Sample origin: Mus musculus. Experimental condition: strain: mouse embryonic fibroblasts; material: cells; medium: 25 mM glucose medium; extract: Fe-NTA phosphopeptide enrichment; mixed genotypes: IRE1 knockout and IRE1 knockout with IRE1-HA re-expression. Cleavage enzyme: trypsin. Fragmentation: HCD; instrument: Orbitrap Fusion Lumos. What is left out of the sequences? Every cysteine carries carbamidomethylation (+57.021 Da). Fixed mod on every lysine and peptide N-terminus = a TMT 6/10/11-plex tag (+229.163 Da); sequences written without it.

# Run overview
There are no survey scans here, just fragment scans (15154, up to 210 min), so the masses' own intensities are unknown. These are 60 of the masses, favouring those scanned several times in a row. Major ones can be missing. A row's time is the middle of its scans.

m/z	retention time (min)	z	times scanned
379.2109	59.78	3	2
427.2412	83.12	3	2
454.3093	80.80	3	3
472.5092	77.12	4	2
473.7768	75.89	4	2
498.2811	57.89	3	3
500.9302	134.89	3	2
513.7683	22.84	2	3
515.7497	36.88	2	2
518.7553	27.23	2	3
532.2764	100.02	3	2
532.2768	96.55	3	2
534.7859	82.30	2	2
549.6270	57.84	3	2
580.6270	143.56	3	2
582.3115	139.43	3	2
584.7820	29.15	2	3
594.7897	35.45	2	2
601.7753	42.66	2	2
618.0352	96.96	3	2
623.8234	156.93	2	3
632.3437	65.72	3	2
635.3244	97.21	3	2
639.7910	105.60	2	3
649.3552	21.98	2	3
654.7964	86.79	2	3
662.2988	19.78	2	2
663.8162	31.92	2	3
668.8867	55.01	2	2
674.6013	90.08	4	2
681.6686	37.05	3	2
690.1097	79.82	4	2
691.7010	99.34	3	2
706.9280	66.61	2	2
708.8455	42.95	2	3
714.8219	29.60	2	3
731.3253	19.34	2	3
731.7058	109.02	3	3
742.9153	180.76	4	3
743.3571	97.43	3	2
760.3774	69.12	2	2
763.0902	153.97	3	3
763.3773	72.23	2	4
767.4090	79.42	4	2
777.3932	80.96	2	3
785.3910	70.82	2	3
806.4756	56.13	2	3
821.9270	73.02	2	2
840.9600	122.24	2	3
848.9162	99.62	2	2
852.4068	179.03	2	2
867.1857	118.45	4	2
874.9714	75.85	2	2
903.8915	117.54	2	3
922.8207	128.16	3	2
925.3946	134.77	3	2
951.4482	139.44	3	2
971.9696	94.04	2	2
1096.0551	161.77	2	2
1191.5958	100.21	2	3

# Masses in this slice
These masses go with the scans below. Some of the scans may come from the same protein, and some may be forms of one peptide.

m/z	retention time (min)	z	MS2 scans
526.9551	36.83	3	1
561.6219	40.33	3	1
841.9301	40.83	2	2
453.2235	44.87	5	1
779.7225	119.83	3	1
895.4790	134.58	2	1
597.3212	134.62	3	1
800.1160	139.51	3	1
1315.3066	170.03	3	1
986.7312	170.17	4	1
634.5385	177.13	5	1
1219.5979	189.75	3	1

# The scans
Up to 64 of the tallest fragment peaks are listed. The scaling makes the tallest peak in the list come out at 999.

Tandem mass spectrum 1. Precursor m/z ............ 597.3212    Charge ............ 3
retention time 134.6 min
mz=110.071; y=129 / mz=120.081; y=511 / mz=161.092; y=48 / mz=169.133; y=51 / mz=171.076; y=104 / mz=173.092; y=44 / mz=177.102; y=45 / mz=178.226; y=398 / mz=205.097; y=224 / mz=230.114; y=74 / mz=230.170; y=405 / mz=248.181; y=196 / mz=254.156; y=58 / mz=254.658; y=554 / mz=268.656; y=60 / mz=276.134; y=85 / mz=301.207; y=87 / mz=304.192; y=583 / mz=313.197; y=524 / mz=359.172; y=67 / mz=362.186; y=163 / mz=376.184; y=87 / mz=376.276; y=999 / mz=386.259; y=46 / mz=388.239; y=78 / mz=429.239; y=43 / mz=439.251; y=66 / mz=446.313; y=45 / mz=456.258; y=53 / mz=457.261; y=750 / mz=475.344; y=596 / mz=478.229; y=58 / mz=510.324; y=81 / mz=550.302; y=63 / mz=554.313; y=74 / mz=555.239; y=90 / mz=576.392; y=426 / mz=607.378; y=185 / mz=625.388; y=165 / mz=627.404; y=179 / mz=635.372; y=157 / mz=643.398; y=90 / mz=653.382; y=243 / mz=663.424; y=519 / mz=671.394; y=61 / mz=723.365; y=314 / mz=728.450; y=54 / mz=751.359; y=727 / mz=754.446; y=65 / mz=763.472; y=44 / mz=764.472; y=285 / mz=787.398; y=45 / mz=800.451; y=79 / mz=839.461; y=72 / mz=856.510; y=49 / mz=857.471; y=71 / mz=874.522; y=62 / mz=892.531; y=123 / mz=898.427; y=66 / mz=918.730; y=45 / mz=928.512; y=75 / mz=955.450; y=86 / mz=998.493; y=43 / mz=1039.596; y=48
Peaks accounted for: y1 at 376.276 | y2 at 475.344 | y3 at 576.392 | y4 at 663.424 | y5 at 764.472 | y7 at 892.531 | y8 at 1039.596 | b1 at 301.207 | b2 at 388.239 | b3 at 555.239 | b5 at 751.359 | b6 at 898.427 | b7 at 955.450 | y7-H2O at 874.522 | b3-H3PO4 at 457.261 | b4-H3PO4 at 554.313 | b5-H3PO4 at 653.382 | b6-H3PO4 at 800.451 | b7-H3PO4 at 857.471 | b8-H3PO4 at 928.512 | a5 at 723.365 | int AT at 173.092 | int FG-CO at 177.102 | int FG at 205.097 | int GAT at 230.114 | int FGA at 276.134 | immonium F at 120.081 | cleaved tag at 230.170
Likeliest peptide: ASS[Phospho]PVFGATSTVK (confidence 0.98)

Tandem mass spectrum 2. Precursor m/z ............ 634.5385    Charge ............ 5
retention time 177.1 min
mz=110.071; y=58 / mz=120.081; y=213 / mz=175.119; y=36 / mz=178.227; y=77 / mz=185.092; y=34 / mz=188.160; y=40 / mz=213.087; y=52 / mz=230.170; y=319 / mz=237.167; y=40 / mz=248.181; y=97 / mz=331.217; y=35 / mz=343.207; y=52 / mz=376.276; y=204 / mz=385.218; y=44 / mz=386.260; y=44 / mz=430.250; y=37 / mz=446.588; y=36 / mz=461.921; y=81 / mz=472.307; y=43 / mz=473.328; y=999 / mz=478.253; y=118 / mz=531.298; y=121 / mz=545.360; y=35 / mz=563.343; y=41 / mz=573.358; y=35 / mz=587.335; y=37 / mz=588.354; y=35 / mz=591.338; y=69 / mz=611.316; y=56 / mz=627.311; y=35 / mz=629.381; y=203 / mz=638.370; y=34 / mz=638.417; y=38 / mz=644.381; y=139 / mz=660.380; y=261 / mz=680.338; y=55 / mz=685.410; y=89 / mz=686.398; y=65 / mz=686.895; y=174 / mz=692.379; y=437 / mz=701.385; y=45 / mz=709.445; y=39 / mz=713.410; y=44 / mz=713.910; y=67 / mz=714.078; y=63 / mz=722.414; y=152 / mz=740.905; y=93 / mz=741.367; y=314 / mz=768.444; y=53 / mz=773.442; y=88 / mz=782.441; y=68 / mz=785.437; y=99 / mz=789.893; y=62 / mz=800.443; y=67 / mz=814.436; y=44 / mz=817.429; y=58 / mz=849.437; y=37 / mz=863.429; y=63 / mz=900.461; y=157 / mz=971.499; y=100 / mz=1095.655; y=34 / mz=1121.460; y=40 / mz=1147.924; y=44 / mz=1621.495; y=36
Peaks accounted for: y1 at 376.276 | y2 at 473.328 | y2^2 at 237.167 | y3 at 588.354 | y4 at 685.410 | y4^2 at 343.207 | y8^2 at 629.381 | y9^2 at 686.895 | y10^2 at 722.414 | b1 at 331.217 | b2 at 478.253 | b3 at 591.338 | b8^2 at 627.311 | b10^2 at 741.367 | b11^2 at 789.893 | b12^2 at 863.429 | y5-H2O at 768.444 | y5-NH3^2 at 385.218 | y10-H2O^2 at 713.410 | b5-H3PO4 at 773.442 | b10-H3PO4^2 at 692.379 | b11-H3PO4^2 at 740.905 | b12-H3PO4^2 at 814.436 | a3 at 563.343 | int DP-CO at 185.092 | int DP at 213.087 | int GGK at 472.307 | int GGKT at 573.358 | int DGGK at 587.335 | int PERLD at 611.316 | immonium F at 120.081 | cleaved tag at 230.170 | y10-H2O^2 isotope at 713.910
Likeliest peptide: TM[Oxidation]IIS[Phospho]PERLDPFADGGKTPDPK (confidence 0.99)

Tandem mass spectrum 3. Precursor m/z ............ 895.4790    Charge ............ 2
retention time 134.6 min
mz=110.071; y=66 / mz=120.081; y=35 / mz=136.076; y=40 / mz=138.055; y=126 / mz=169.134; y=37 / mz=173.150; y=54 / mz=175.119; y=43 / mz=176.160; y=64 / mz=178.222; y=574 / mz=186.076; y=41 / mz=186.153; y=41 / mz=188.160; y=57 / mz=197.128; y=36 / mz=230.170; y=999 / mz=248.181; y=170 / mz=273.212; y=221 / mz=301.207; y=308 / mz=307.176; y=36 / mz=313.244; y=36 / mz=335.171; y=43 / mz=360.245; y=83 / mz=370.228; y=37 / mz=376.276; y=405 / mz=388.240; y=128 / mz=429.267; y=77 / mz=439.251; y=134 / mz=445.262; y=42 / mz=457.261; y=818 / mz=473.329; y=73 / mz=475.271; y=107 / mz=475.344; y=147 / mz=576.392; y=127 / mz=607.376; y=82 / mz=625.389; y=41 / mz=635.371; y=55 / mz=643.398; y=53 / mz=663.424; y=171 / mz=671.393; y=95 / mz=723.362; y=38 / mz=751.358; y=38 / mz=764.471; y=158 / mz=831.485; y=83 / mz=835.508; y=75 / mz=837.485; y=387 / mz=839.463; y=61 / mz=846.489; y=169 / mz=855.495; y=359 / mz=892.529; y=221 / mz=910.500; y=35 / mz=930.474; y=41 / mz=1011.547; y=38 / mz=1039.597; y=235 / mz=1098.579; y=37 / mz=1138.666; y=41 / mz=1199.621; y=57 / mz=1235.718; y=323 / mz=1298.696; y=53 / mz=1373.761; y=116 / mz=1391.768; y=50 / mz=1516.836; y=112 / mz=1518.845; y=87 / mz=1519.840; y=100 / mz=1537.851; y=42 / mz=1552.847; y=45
The same neutral mass as scan 1, at another charge and at about the same time. Recurring here: scan 1's b5, y1, y2, y3, y4, y5, y7 and y8.
Peaks accounted for: y1 at 376.276 | y2 at 475.344 | y3 at 576.392 | y4 at 663.424 | y5 at 764.471 | y6 at 835.508 | y7 at 892.529 | y8 at 1039.597 | y9 at 1138.666 | y10 at 1235.718 | b1 at 301.207 | b2 at 388.240 | b5 at 751.358 | y12-H3PO4 at 1391.768 | b2-H2O at 370.228 | b3-H3PO4 at 457.261 | a1 at 273.212 | a2 at 360.245 | a5 at 723.362 | prec-H3PO4^2 at 846.489 | int PV-CO at 169.134 | int PV at 197.128 | immonium F at 120.081 | cleaved tag at 230.170
Likeliest peptide: ASS[Phospho]PVFGATSTVK (confidence 0.99)

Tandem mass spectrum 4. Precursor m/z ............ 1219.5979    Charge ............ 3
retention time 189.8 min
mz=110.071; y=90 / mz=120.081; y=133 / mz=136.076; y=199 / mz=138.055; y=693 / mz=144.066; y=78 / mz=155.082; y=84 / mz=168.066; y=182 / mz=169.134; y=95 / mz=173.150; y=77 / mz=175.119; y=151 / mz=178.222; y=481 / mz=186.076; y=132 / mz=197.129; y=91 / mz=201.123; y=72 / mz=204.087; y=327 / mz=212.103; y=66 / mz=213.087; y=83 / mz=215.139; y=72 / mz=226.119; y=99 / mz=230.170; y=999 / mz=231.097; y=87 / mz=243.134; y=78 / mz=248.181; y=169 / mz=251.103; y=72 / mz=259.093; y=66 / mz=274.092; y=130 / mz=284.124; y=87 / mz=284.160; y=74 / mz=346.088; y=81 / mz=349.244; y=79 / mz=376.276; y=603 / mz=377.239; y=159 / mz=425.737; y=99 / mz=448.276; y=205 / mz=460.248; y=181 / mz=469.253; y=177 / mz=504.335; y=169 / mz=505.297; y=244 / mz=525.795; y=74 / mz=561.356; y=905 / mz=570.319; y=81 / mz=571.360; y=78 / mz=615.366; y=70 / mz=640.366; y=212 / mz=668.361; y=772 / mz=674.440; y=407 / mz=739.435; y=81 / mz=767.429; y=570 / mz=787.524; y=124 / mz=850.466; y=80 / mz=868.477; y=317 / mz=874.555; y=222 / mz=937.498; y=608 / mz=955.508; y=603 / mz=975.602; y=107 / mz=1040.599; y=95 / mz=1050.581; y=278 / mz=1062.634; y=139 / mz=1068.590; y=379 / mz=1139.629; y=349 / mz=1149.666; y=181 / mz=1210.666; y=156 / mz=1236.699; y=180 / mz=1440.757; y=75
Peaks accounted for: y1 at 376.276 | y2 at 504.335 | y3 at 561.356 | y4 at 674.440 | y5 at 787.524 | y6 at 874.555 | y7 at 975.602 | y8 at 1062.634 | y9 at 1149.666 | y10 at 1236.699 | b1 at 377.239 | b2 at 448.276 | b3 at 505.297 | b4 at 668.361 | b5 at 767.429 | b6 at 868.477 | b7 at 955.508 | b8 at 1068.590 | b9 at 1139.629 | b10 at 1210.666 | b12 at 1440.757 | b6-H2O at 850.466 | b7-H2O at 937.498 | b8-H2O at 1050.581 | a1 at 349.244 | a4 at 640.366 | a5 at 739.435 | a8 at 1040.599 | int VT at 201.123 | int TE-H2O at 213.087 | int EL-CO at 215.139 | int TE at 231.097 | int EL at 243.134 | int YS at 251.103 | int DDD at 346.088 | immonium F at 120.081 | immonium Y at 136.076 | cleaved tag at 230.170
Likeliest peptide: FAGYVTSIAATELEDDDDDYSSSTSLLGQK (confidence 0.99)

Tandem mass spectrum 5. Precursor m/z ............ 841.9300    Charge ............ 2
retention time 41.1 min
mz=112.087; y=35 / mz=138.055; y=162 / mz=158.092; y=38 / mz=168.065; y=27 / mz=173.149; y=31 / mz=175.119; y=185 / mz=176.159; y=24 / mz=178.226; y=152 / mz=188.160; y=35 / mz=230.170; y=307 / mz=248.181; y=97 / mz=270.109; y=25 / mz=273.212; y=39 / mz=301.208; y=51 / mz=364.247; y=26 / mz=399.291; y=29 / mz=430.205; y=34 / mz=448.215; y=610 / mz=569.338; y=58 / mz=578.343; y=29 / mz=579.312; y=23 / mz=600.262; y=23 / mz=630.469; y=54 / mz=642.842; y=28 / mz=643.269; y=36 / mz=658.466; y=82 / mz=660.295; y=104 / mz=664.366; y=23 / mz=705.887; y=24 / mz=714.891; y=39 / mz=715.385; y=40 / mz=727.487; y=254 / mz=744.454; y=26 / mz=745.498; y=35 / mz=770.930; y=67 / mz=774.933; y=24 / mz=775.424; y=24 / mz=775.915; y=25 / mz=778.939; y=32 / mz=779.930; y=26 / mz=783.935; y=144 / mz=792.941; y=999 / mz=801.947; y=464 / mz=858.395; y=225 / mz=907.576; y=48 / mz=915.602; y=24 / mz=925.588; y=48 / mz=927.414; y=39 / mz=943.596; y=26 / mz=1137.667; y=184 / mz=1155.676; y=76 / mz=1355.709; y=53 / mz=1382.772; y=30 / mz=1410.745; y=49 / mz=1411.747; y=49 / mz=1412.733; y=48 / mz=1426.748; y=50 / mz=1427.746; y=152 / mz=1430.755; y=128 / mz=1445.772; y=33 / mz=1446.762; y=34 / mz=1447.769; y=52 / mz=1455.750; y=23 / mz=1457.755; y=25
Peaks accounted for: y1 at 175.119 | y4 at 448.215 | y6 at 660.295 | y8 at 858.395 | b1 at 301.208 | b2 at 658.466 | y1-NH3 at 158.092 | y4-H2O at 430.205 | y6-NH3 at 643.269 | y9-H3PO4 at 927.414 | y10-H3PO4^2 at 642.842 | b3-H3PO4 at 727.487 | b5-H3PO4 at 925.588 | b7-H3PO4 at 1137.667 | b7-H3PO4^2 at 569.338 | b10-H3PO4^2 at 705.887 | a1 at 273.212 | a2 at 630.469 | prec-H3PO4^2 at 792.941 | int PDG at 270.109 | immonium R-NH3 at 112.087 | cleaved tag at 230.170
Likeliest peptide: AKS[Phospho]PTPDGSER (confidence 0.98)

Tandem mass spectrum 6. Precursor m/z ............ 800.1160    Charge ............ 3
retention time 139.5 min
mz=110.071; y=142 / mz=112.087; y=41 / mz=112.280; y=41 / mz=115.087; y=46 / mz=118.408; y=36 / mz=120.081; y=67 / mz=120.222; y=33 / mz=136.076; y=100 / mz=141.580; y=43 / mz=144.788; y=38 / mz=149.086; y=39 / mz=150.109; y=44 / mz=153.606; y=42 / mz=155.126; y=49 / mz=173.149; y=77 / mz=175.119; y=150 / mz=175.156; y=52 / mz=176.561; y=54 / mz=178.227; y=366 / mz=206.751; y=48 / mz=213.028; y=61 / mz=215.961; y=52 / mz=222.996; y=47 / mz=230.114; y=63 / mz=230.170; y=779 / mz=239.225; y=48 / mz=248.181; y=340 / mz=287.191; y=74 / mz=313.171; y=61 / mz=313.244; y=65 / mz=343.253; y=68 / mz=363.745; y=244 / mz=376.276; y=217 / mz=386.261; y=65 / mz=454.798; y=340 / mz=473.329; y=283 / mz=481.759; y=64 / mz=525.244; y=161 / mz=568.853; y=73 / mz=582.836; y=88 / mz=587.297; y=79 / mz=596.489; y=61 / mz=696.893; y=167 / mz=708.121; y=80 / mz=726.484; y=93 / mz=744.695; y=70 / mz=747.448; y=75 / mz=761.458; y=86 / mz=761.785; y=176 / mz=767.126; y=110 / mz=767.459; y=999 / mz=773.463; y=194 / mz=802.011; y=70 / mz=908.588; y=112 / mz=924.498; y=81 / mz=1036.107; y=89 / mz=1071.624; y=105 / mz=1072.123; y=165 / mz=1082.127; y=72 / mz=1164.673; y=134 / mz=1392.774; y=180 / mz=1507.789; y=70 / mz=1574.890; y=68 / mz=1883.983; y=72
Peaks accounted for: y1 at 376.276 | y2 at 473.329 | y4 at 726.484 | y4^2 at 363.745 | b1 at 287.191 | b6 at 1164.673 | b6^2 at 582.836 | b8 at 1392.774 | b8^2 at 696.893 | y6-H3PO4 at 908.588 | y6-H3PO4^2 at 454.798 | y8-H3PO4^2 at 568.853 | b10-H3PO4 at 1574.890 | prec-H3PO4^3 at 767.459 | immonium R-NH3 at 112.087 | immonium Y at 136.076 | cleaved tag at 230.170
Likeliest peptide: GYIKEDLDLS[Phospho]PRPK (confidence 0.90)

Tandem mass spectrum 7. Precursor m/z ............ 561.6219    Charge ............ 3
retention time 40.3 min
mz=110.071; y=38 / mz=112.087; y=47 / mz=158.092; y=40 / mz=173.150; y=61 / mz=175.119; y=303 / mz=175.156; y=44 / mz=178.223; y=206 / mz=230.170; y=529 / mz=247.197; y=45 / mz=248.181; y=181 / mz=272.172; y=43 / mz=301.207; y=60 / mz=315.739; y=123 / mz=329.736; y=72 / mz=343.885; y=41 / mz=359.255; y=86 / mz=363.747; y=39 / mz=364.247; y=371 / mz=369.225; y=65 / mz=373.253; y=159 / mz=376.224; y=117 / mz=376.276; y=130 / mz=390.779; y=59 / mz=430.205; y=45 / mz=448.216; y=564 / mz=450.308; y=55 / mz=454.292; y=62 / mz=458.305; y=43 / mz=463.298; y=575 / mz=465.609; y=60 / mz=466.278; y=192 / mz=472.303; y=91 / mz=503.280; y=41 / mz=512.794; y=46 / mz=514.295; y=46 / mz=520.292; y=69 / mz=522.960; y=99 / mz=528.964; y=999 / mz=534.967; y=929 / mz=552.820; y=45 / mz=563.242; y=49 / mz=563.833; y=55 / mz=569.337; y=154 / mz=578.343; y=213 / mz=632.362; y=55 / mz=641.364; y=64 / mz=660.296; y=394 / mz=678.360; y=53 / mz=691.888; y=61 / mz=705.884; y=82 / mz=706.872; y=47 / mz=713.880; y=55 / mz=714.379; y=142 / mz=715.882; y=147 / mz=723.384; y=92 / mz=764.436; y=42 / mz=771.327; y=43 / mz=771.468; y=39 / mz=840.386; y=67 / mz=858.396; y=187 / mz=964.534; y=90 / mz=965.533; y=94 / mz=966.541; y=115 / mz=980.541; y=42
The same neutral mass as scan 5, at another charge. The peaks in common include that scan's b1, y1, y4, y6 and y8.
Peaks accounted for: y1 at 175.119 | y4 at 448.216 | y5 at 563.242 | y6 at 660.296 | y8 at 858.396 | b1 at 301.207 | b2^2 at 329.736 | y1-NH3 at 158.092 | y4-H2O at 430.205 | y8-H2O at 840.386 | b3-H3PO4^2 at 364.247 | b5-H3PO4^2 at 463.298 | b5-H2O^2 at 503.280 | b7-H3PO4^2 at 569.337 | b9-H3PO4^2 at 641.364 | b10-H3PO4^2 at 705.884 | prec-H3PO4^3 at 528.964 | immonium R-NH3 at 112.087 | cleaved tag at 230.170
Likeliest peptide: AKS[Phospho]PTPDGSER (confidence 0.95); else AKSPT[Phospho]PDGSER (confidence 0.05)

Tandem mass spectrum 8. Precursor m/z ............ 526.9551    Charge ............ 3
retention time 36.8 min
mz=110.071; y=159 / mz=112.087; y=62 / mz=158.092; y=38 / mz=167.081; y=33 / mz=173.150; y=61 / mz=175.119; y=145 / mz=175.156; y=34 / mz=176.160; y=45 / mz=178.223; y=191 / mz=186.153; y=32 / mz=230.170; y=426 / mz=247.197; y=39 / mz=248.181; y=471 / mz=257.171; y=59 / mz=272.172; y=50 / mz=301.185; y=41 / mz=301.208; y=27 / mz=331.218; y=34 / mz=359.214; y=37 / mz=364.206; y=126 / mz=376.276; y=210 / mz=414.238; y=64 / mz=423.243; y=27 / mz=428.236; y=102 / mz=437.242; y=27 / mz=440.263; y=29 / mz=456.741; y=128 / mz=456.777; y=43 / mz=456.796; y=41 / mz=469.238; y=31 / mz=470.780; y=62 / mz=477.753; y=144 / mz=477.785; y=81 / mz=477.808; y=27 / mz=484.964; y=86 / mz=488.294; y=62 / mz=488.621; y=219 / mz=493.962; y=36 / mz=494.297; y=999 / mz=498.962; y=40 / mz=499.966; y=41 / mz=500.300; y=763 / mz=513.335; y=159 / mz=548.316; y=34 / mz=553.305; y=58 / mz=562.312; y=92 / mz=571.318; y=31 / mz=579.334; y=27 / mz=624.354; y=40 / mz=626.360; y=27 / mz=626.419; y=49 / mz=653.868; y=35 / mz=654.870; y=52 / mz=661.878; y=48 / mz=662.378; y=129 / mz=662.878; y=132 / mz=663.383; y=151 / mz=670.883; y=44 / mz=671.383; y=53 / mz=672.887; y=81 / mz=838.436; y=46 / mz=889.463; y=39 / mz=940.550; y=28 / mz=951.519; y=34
Peaks accounted for: y1 at 376.276 | y2 at 513.335 | y2^2 at 257.171 | y3 at 626.419 | b1 at 331.218 | b3^2 at 301.185 | b2-NH3 at 428.236 | b5-H3PO4^2 at 364.206 | b8-H3PO4^2 at 553.305 | prec-H3PO4^3 at 494.297 | immonium H at 110.071 | immonium R-NH3 at 112.087 | cleaved tag at 230.170
Likeliest peptide: TNRGS[Phospho]QLHK (confidence 0.99)

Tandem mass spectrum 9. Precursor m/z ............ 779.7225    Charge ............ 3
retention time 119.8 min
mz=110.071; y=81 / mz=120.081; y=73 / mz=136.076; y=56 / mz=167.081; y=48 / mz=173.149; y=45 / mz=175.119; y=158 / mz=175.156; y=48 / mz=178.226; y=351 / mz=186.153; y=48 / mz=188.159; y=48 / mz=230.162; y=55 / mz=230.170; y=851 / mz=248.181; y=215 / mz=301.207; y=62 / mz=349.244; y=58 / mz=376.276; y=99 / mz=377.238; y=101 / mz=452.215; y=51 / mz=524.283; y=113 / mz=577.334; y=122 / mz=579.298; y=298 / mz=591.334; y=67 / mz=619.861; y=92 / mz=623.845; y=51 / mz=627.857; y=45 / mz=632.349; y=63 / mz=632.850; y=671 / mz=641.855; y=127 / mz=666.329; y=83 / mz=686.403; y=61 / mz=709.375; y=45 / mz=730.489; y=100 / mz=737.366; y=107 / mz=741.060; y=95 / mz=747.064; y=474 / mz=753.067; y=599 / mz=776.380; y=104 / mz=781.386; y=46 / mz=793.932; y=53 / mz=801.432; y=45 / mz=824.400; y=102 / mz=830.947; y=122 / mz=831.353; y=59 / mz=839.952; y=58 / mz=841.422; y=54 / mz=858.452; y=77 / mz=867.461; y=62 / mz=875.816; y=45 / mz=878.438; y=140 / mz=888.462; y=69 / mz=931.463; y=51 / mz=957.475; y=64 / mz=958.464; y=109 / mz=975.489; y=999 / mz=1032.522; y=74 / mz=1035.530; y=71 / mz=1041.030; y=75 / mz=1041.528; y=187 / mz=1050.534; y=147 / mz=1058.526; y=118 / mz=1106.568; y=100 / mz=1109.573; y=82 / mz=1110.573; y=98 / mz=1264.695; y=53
Peaks accounted for: y1 at 175.119 | y4 at 524.283 | y6 at 781.386 | y7 at 878.438 | y8 at 975.489 | b1 at 377.238 | b3 at 579.298 | b4 at 666.329 | b5 at 737.366 | b6 at 824.400 | b7^2 at 591.334 | y8-H2O at 957.475 | y8-NH3 at 958.464 | y9-H3PO4 at 1058.526 | y13-H3PO4^2 at 830.947 | y14-H3PO4^2 at 888.462 | b8-H3PO4 at 1264.695 | b8-H3PO4^2 at 632.850 | b11-H3PO4^2 at 793.932 | b12-H3PO4^2 at 858.452 | a1 at 349.244 | a5 at 709.375 | prec-H3PO4^3 at 747.064 | int PPQE at 452.215 | immonium F at 120.081 | cleaved tag at 230.170
Likeliest peptide: FSDSASKT[Phospho]PPQEFTTR (confidence 0.99)

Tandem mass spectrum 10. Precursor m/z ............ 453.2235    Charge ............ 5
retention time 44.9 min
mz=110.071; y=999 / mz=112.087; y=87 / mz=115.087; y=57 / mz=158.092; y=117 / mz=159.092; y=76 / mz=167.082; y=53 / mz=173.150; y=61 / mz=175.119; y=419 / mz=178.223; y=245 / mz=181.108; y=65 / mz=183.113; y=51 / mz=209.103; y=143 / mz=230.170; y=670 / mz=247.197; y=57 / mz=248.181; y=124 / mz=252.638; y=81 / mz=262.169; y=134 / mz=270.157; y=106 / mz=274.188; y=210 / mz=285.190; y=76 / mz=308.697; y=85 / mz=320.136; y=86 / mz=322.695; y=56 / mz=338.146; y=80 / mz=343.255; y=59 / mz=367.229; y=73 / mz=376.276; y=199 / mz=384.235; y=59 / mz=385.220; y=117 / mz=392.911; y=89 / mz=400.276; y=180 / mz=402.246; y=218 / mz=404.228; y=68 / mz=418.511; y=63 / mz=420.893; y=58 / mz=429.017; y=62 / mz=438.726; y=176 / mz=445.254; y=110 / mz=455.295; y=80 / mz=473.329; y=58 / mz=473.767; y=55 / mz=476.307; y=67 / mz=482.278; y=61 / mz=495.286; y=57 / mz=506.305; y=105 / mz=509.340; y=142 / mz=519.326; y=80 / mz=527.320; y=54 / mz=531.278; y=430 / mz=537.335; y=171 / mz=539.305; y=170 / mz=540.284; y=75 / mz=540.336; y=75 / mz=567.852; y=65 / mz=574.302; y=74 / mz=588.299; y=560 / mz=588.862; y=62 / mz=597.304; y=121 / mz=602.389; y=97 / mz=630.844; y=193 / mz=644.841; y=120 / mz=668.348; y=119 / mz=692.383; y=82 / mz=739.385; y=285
Peaks accounted for: y1 at 175.119 | y2 at 274.188 | y3 at 402.246 | y4 at 539.305 | y4^2 at 270.157 | y5 at 668.348 | y6 at 739.385 | y7^2 at 438.726 | b1 at 367.229 | b2^2 at 262.169 | y1-NH3 at 158.092 | y3-H2O at 384.235 | y3-NH3 at 385.220 | b2-NH3 at 506.305 | b3-NH3 at 692.383 | b5-H3PO4^2 at 445.254 | b6-H3PO4^2 at 473.767 | b7-H3PO4^2 at 531.278 | b8-H3PO4^2 at 588.299 | b9-H3PO4^2 at 644.841 | int HA-CO at 181.108 | int HA at 209.103 | int HAE-H2O at 320.136 | int HAE at 338.146 | immonium H at 110.071 | immonium R-NH3 at 112.087 | immonium W at 159.092 | cleaved tag at 230.170
Likeliest peptide: HRWPT[Phospho]GDNIHAEHQVR (confidence 0.99)

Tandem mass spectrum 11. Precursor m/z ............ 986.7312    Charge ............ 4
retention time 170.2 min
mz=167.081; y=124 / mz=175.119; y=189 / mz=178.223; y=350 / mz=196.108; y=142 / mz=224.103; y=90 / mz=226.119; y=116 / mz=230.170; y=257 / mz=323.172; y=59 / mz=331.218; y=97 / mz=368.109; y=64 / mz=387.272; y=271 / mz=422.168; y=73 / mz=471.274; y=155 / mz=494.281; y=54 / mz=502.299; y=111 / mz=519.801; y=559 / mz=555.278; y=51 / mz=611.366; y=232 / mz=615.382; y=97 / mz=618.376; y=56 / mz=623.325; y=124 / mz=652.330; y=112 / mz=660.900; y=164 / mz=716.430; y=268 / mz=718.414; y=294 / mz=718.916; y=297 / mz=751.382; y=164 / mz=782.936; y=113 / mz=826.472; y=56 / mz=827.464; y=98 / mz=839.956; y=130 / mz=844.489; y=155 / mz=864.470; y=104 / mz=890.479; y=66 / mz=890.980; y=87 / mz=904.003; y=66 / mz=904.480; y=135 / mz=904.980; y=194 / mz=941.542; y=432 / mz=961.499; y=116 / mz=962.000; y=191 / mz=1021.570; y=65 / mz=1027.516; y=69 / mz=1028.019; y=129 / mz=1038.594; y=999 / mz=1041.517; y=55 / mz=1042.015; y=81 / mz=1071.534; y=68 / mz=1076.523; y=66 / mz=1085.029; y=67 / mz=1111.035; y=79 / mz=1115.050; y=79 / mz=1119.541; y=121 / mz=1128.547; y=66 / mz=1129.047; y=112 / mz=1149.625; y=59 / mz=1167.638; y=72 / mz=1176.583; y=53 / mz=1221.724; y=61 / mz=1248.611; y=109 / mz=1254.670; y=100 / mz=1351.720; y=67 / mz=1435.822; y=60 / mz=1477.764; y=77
Peaks accounted for: y1 at 175.119 | y3 at 387.272 | y4 at 502.299 | y5 at 615.382 | y6 at 716.430 | y7 at 844.489 | y8 at 941.542 | y8^2 at 471.274 | y9 at 1038.594 | y9^2 at 519.801 | y10 at 1167.638 | y11 at 1254.670 | y12 at 1351.720 | b1 at 331.218 | b2 at 494.281 | b3 at 623.325 | b4 at 751.382 | b5 at 864.470 | b6 at 1221.724 | b6^2 at 611.366 | b7^2 at 660.900 | b8 at 1435.822 | b8^2 at 718.414 | b9^2 at 782.936 | b10^2 at 839.956 | b11^2 at 904.480 | b12^2 at 961.499 | b13^2 at 1041.517 | b14^2 at 1085.029 | b15^2 at 1128.547 | y7-H2O at 826.472 | y7-NH3 at 827.464 | y9-NH3 at 1021.570 | y10-H2O at 1149.625 | y14-H3PO4 at 1477.764 | b14-NH3^2 at 1076.523 | b15-H2O^2 at 1119.541 | b16-NH3^2 at 1176.583 | int PQ at 226.119 | int PPQ at 323.172 | int PQTLD at 555.278 | int PPQTLD at 652.330 | cleaved tag at 230.170 | b8^2 isotope at 718.916 | b11^2 isotope at 904.980 | b12^2 isotope at 962.000 | b13^2 isotope at 1042.015 | b15^2 isotope at 1129.047
Likeliest peptide: TYEQIKVDENENCSSLGS[Phospho]PSEPPQTLDLVR (confidence 0.90); else TYEQIKVDENENCSS[Phospho]LGSPSEPPQTLDLVR (confidence 0.05)

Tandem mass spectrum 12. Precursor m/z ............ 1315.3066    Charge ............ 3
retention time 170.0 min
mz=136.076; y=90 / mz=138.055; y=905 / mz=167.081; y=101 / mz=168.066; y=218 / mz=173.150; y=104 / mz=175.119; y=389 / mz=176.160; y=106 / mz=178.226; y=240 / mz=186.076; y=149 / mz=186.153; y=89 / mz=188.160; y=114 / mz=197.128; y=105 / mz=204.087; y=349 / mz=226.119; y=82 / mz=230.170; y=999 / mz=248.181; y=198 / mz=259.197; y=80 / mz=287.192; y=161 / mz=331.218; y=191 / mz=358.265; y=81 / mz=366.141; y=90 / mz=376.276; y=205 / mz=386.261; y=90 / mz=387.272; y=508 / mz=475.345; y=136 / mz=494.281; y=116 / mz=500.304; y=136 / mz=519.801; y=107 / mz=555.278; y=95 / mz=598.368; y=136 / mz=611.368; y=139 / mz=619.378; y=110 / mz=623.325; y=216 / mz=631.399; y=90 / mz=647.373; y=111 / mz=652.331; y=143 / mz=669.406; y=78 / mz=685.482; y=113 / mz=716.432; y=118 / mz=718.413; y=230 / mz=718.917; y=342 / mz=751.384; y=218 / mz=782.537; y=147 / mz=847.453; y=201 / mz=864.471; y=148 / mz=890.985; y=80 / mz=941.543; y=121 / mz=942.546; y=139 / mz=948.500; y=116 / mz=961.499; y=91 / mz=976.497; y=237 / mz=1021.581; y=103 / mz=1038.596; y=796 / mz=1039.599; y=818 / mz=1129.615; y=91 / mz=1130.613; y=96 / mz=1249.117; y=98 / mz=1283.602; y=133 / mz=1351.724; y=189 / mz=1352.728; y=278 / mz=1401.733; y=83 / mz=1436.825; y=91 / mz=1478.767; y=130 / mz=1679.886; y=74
The same neutral mass as scan 11, at another charge and at about the same time. Recurring here: that scan's b12^2, y1, y3, y6, y8, y9, y9^2 and y12.
Peaks accounted for: y1 at 175.119 | y3 at 387.272 | y6 at 716.432 | y8 at 941.543 | y9 at 1038.596 | y9^2 at 519.801 | y12 at 1351.724 | b1 at 331.218 | b2 at 494.281 | b3 at 623.325 | b4 at 751.384 | b5 at 864.471 | b6^2 at 611.368 | b8^2 at 718.413 | b12^2 at 961.499 | int PQTLD at 555.278 | int PPQTLD at 652.331 | immonium Y at 136.076 | cleaved tag at 230.170 | b8^2 isotope at 718.917 | y8 isotope at 942.546 | y9 isotope at 1039.599 | y12 isotope at 1352.728
Likeliest peptide: TYEQIKVDENENCSSLGS[Phospho]PSEPPQTLDLVR (confidence 0.70); else TYEQIKVDENENCSS[Phospho]LGSPSEPPQTLDLVR (confidence 0.10); else TYEQIKVDENENCS[Phospho]SLGSPSEPPQTLDLVR (confidence 0.10)

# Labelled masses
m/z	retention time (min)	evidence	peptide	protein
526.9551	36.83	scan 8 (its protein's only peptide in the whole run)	TNRGS[Phospho]QLHK	Pi4ka (rests on one peptide)
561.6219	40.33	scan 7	AKS[Phospho]PTPDGSER (site uncertain)	Ythdc1
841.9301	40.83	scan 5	AKS[Phospho]PTPDGSER	Ythdc1
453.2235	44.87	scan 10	HRWPT[Phospho]GDNIHAEHQVR	Pum1
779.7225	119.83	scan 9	FSDSASKT[Phospho]PPQEFTTR	Rbbp8
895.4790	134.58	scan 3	ASS[Phospho]PVFGATSTVK	Rbbp8
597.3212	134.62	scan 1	ASS[Phospho]PVFGATSTVK	Rbbp8
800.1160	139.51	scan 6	GYIKEDLDLS[Phospho]PRPK	Rbbp8
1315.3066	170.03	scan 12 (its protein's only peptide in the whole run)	TYEQIKVDENENCSSLGS[Phospho]PSEPPQTLDLVR (site uncertain)	Rprd1a (rests on one peptide)
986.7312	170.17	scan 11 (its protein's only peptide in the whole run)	TYEQIKVDENENCSSLGS[Phospho]PSEPPQTLDLVR (site uncertain)	Rprd1a (rests on one peptide)
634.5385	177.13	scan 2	TM[Oxidation]IIS[Phospho]PERLDPFADGGKTPDPK	Sf3b1
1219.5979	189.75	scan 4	FAGYVTSIAATELEDDDDDYSSSTSLLGQK	Sf3b1

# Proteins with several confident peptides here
- Scans 1, 3, 6 and 9: 3 peptides of DNA endonuclease RBBP8 (Rbbp8, Q80YR6). These scans cover residues 308-336 and 862-875 of its 893 residues.
- Scans 2 and 4: 2 peptides of Splicing factor 3B subunit 1 (Sf3b1, Q99NB9). These scans cover residues 51-80 and 125-146 of its 1304 residues.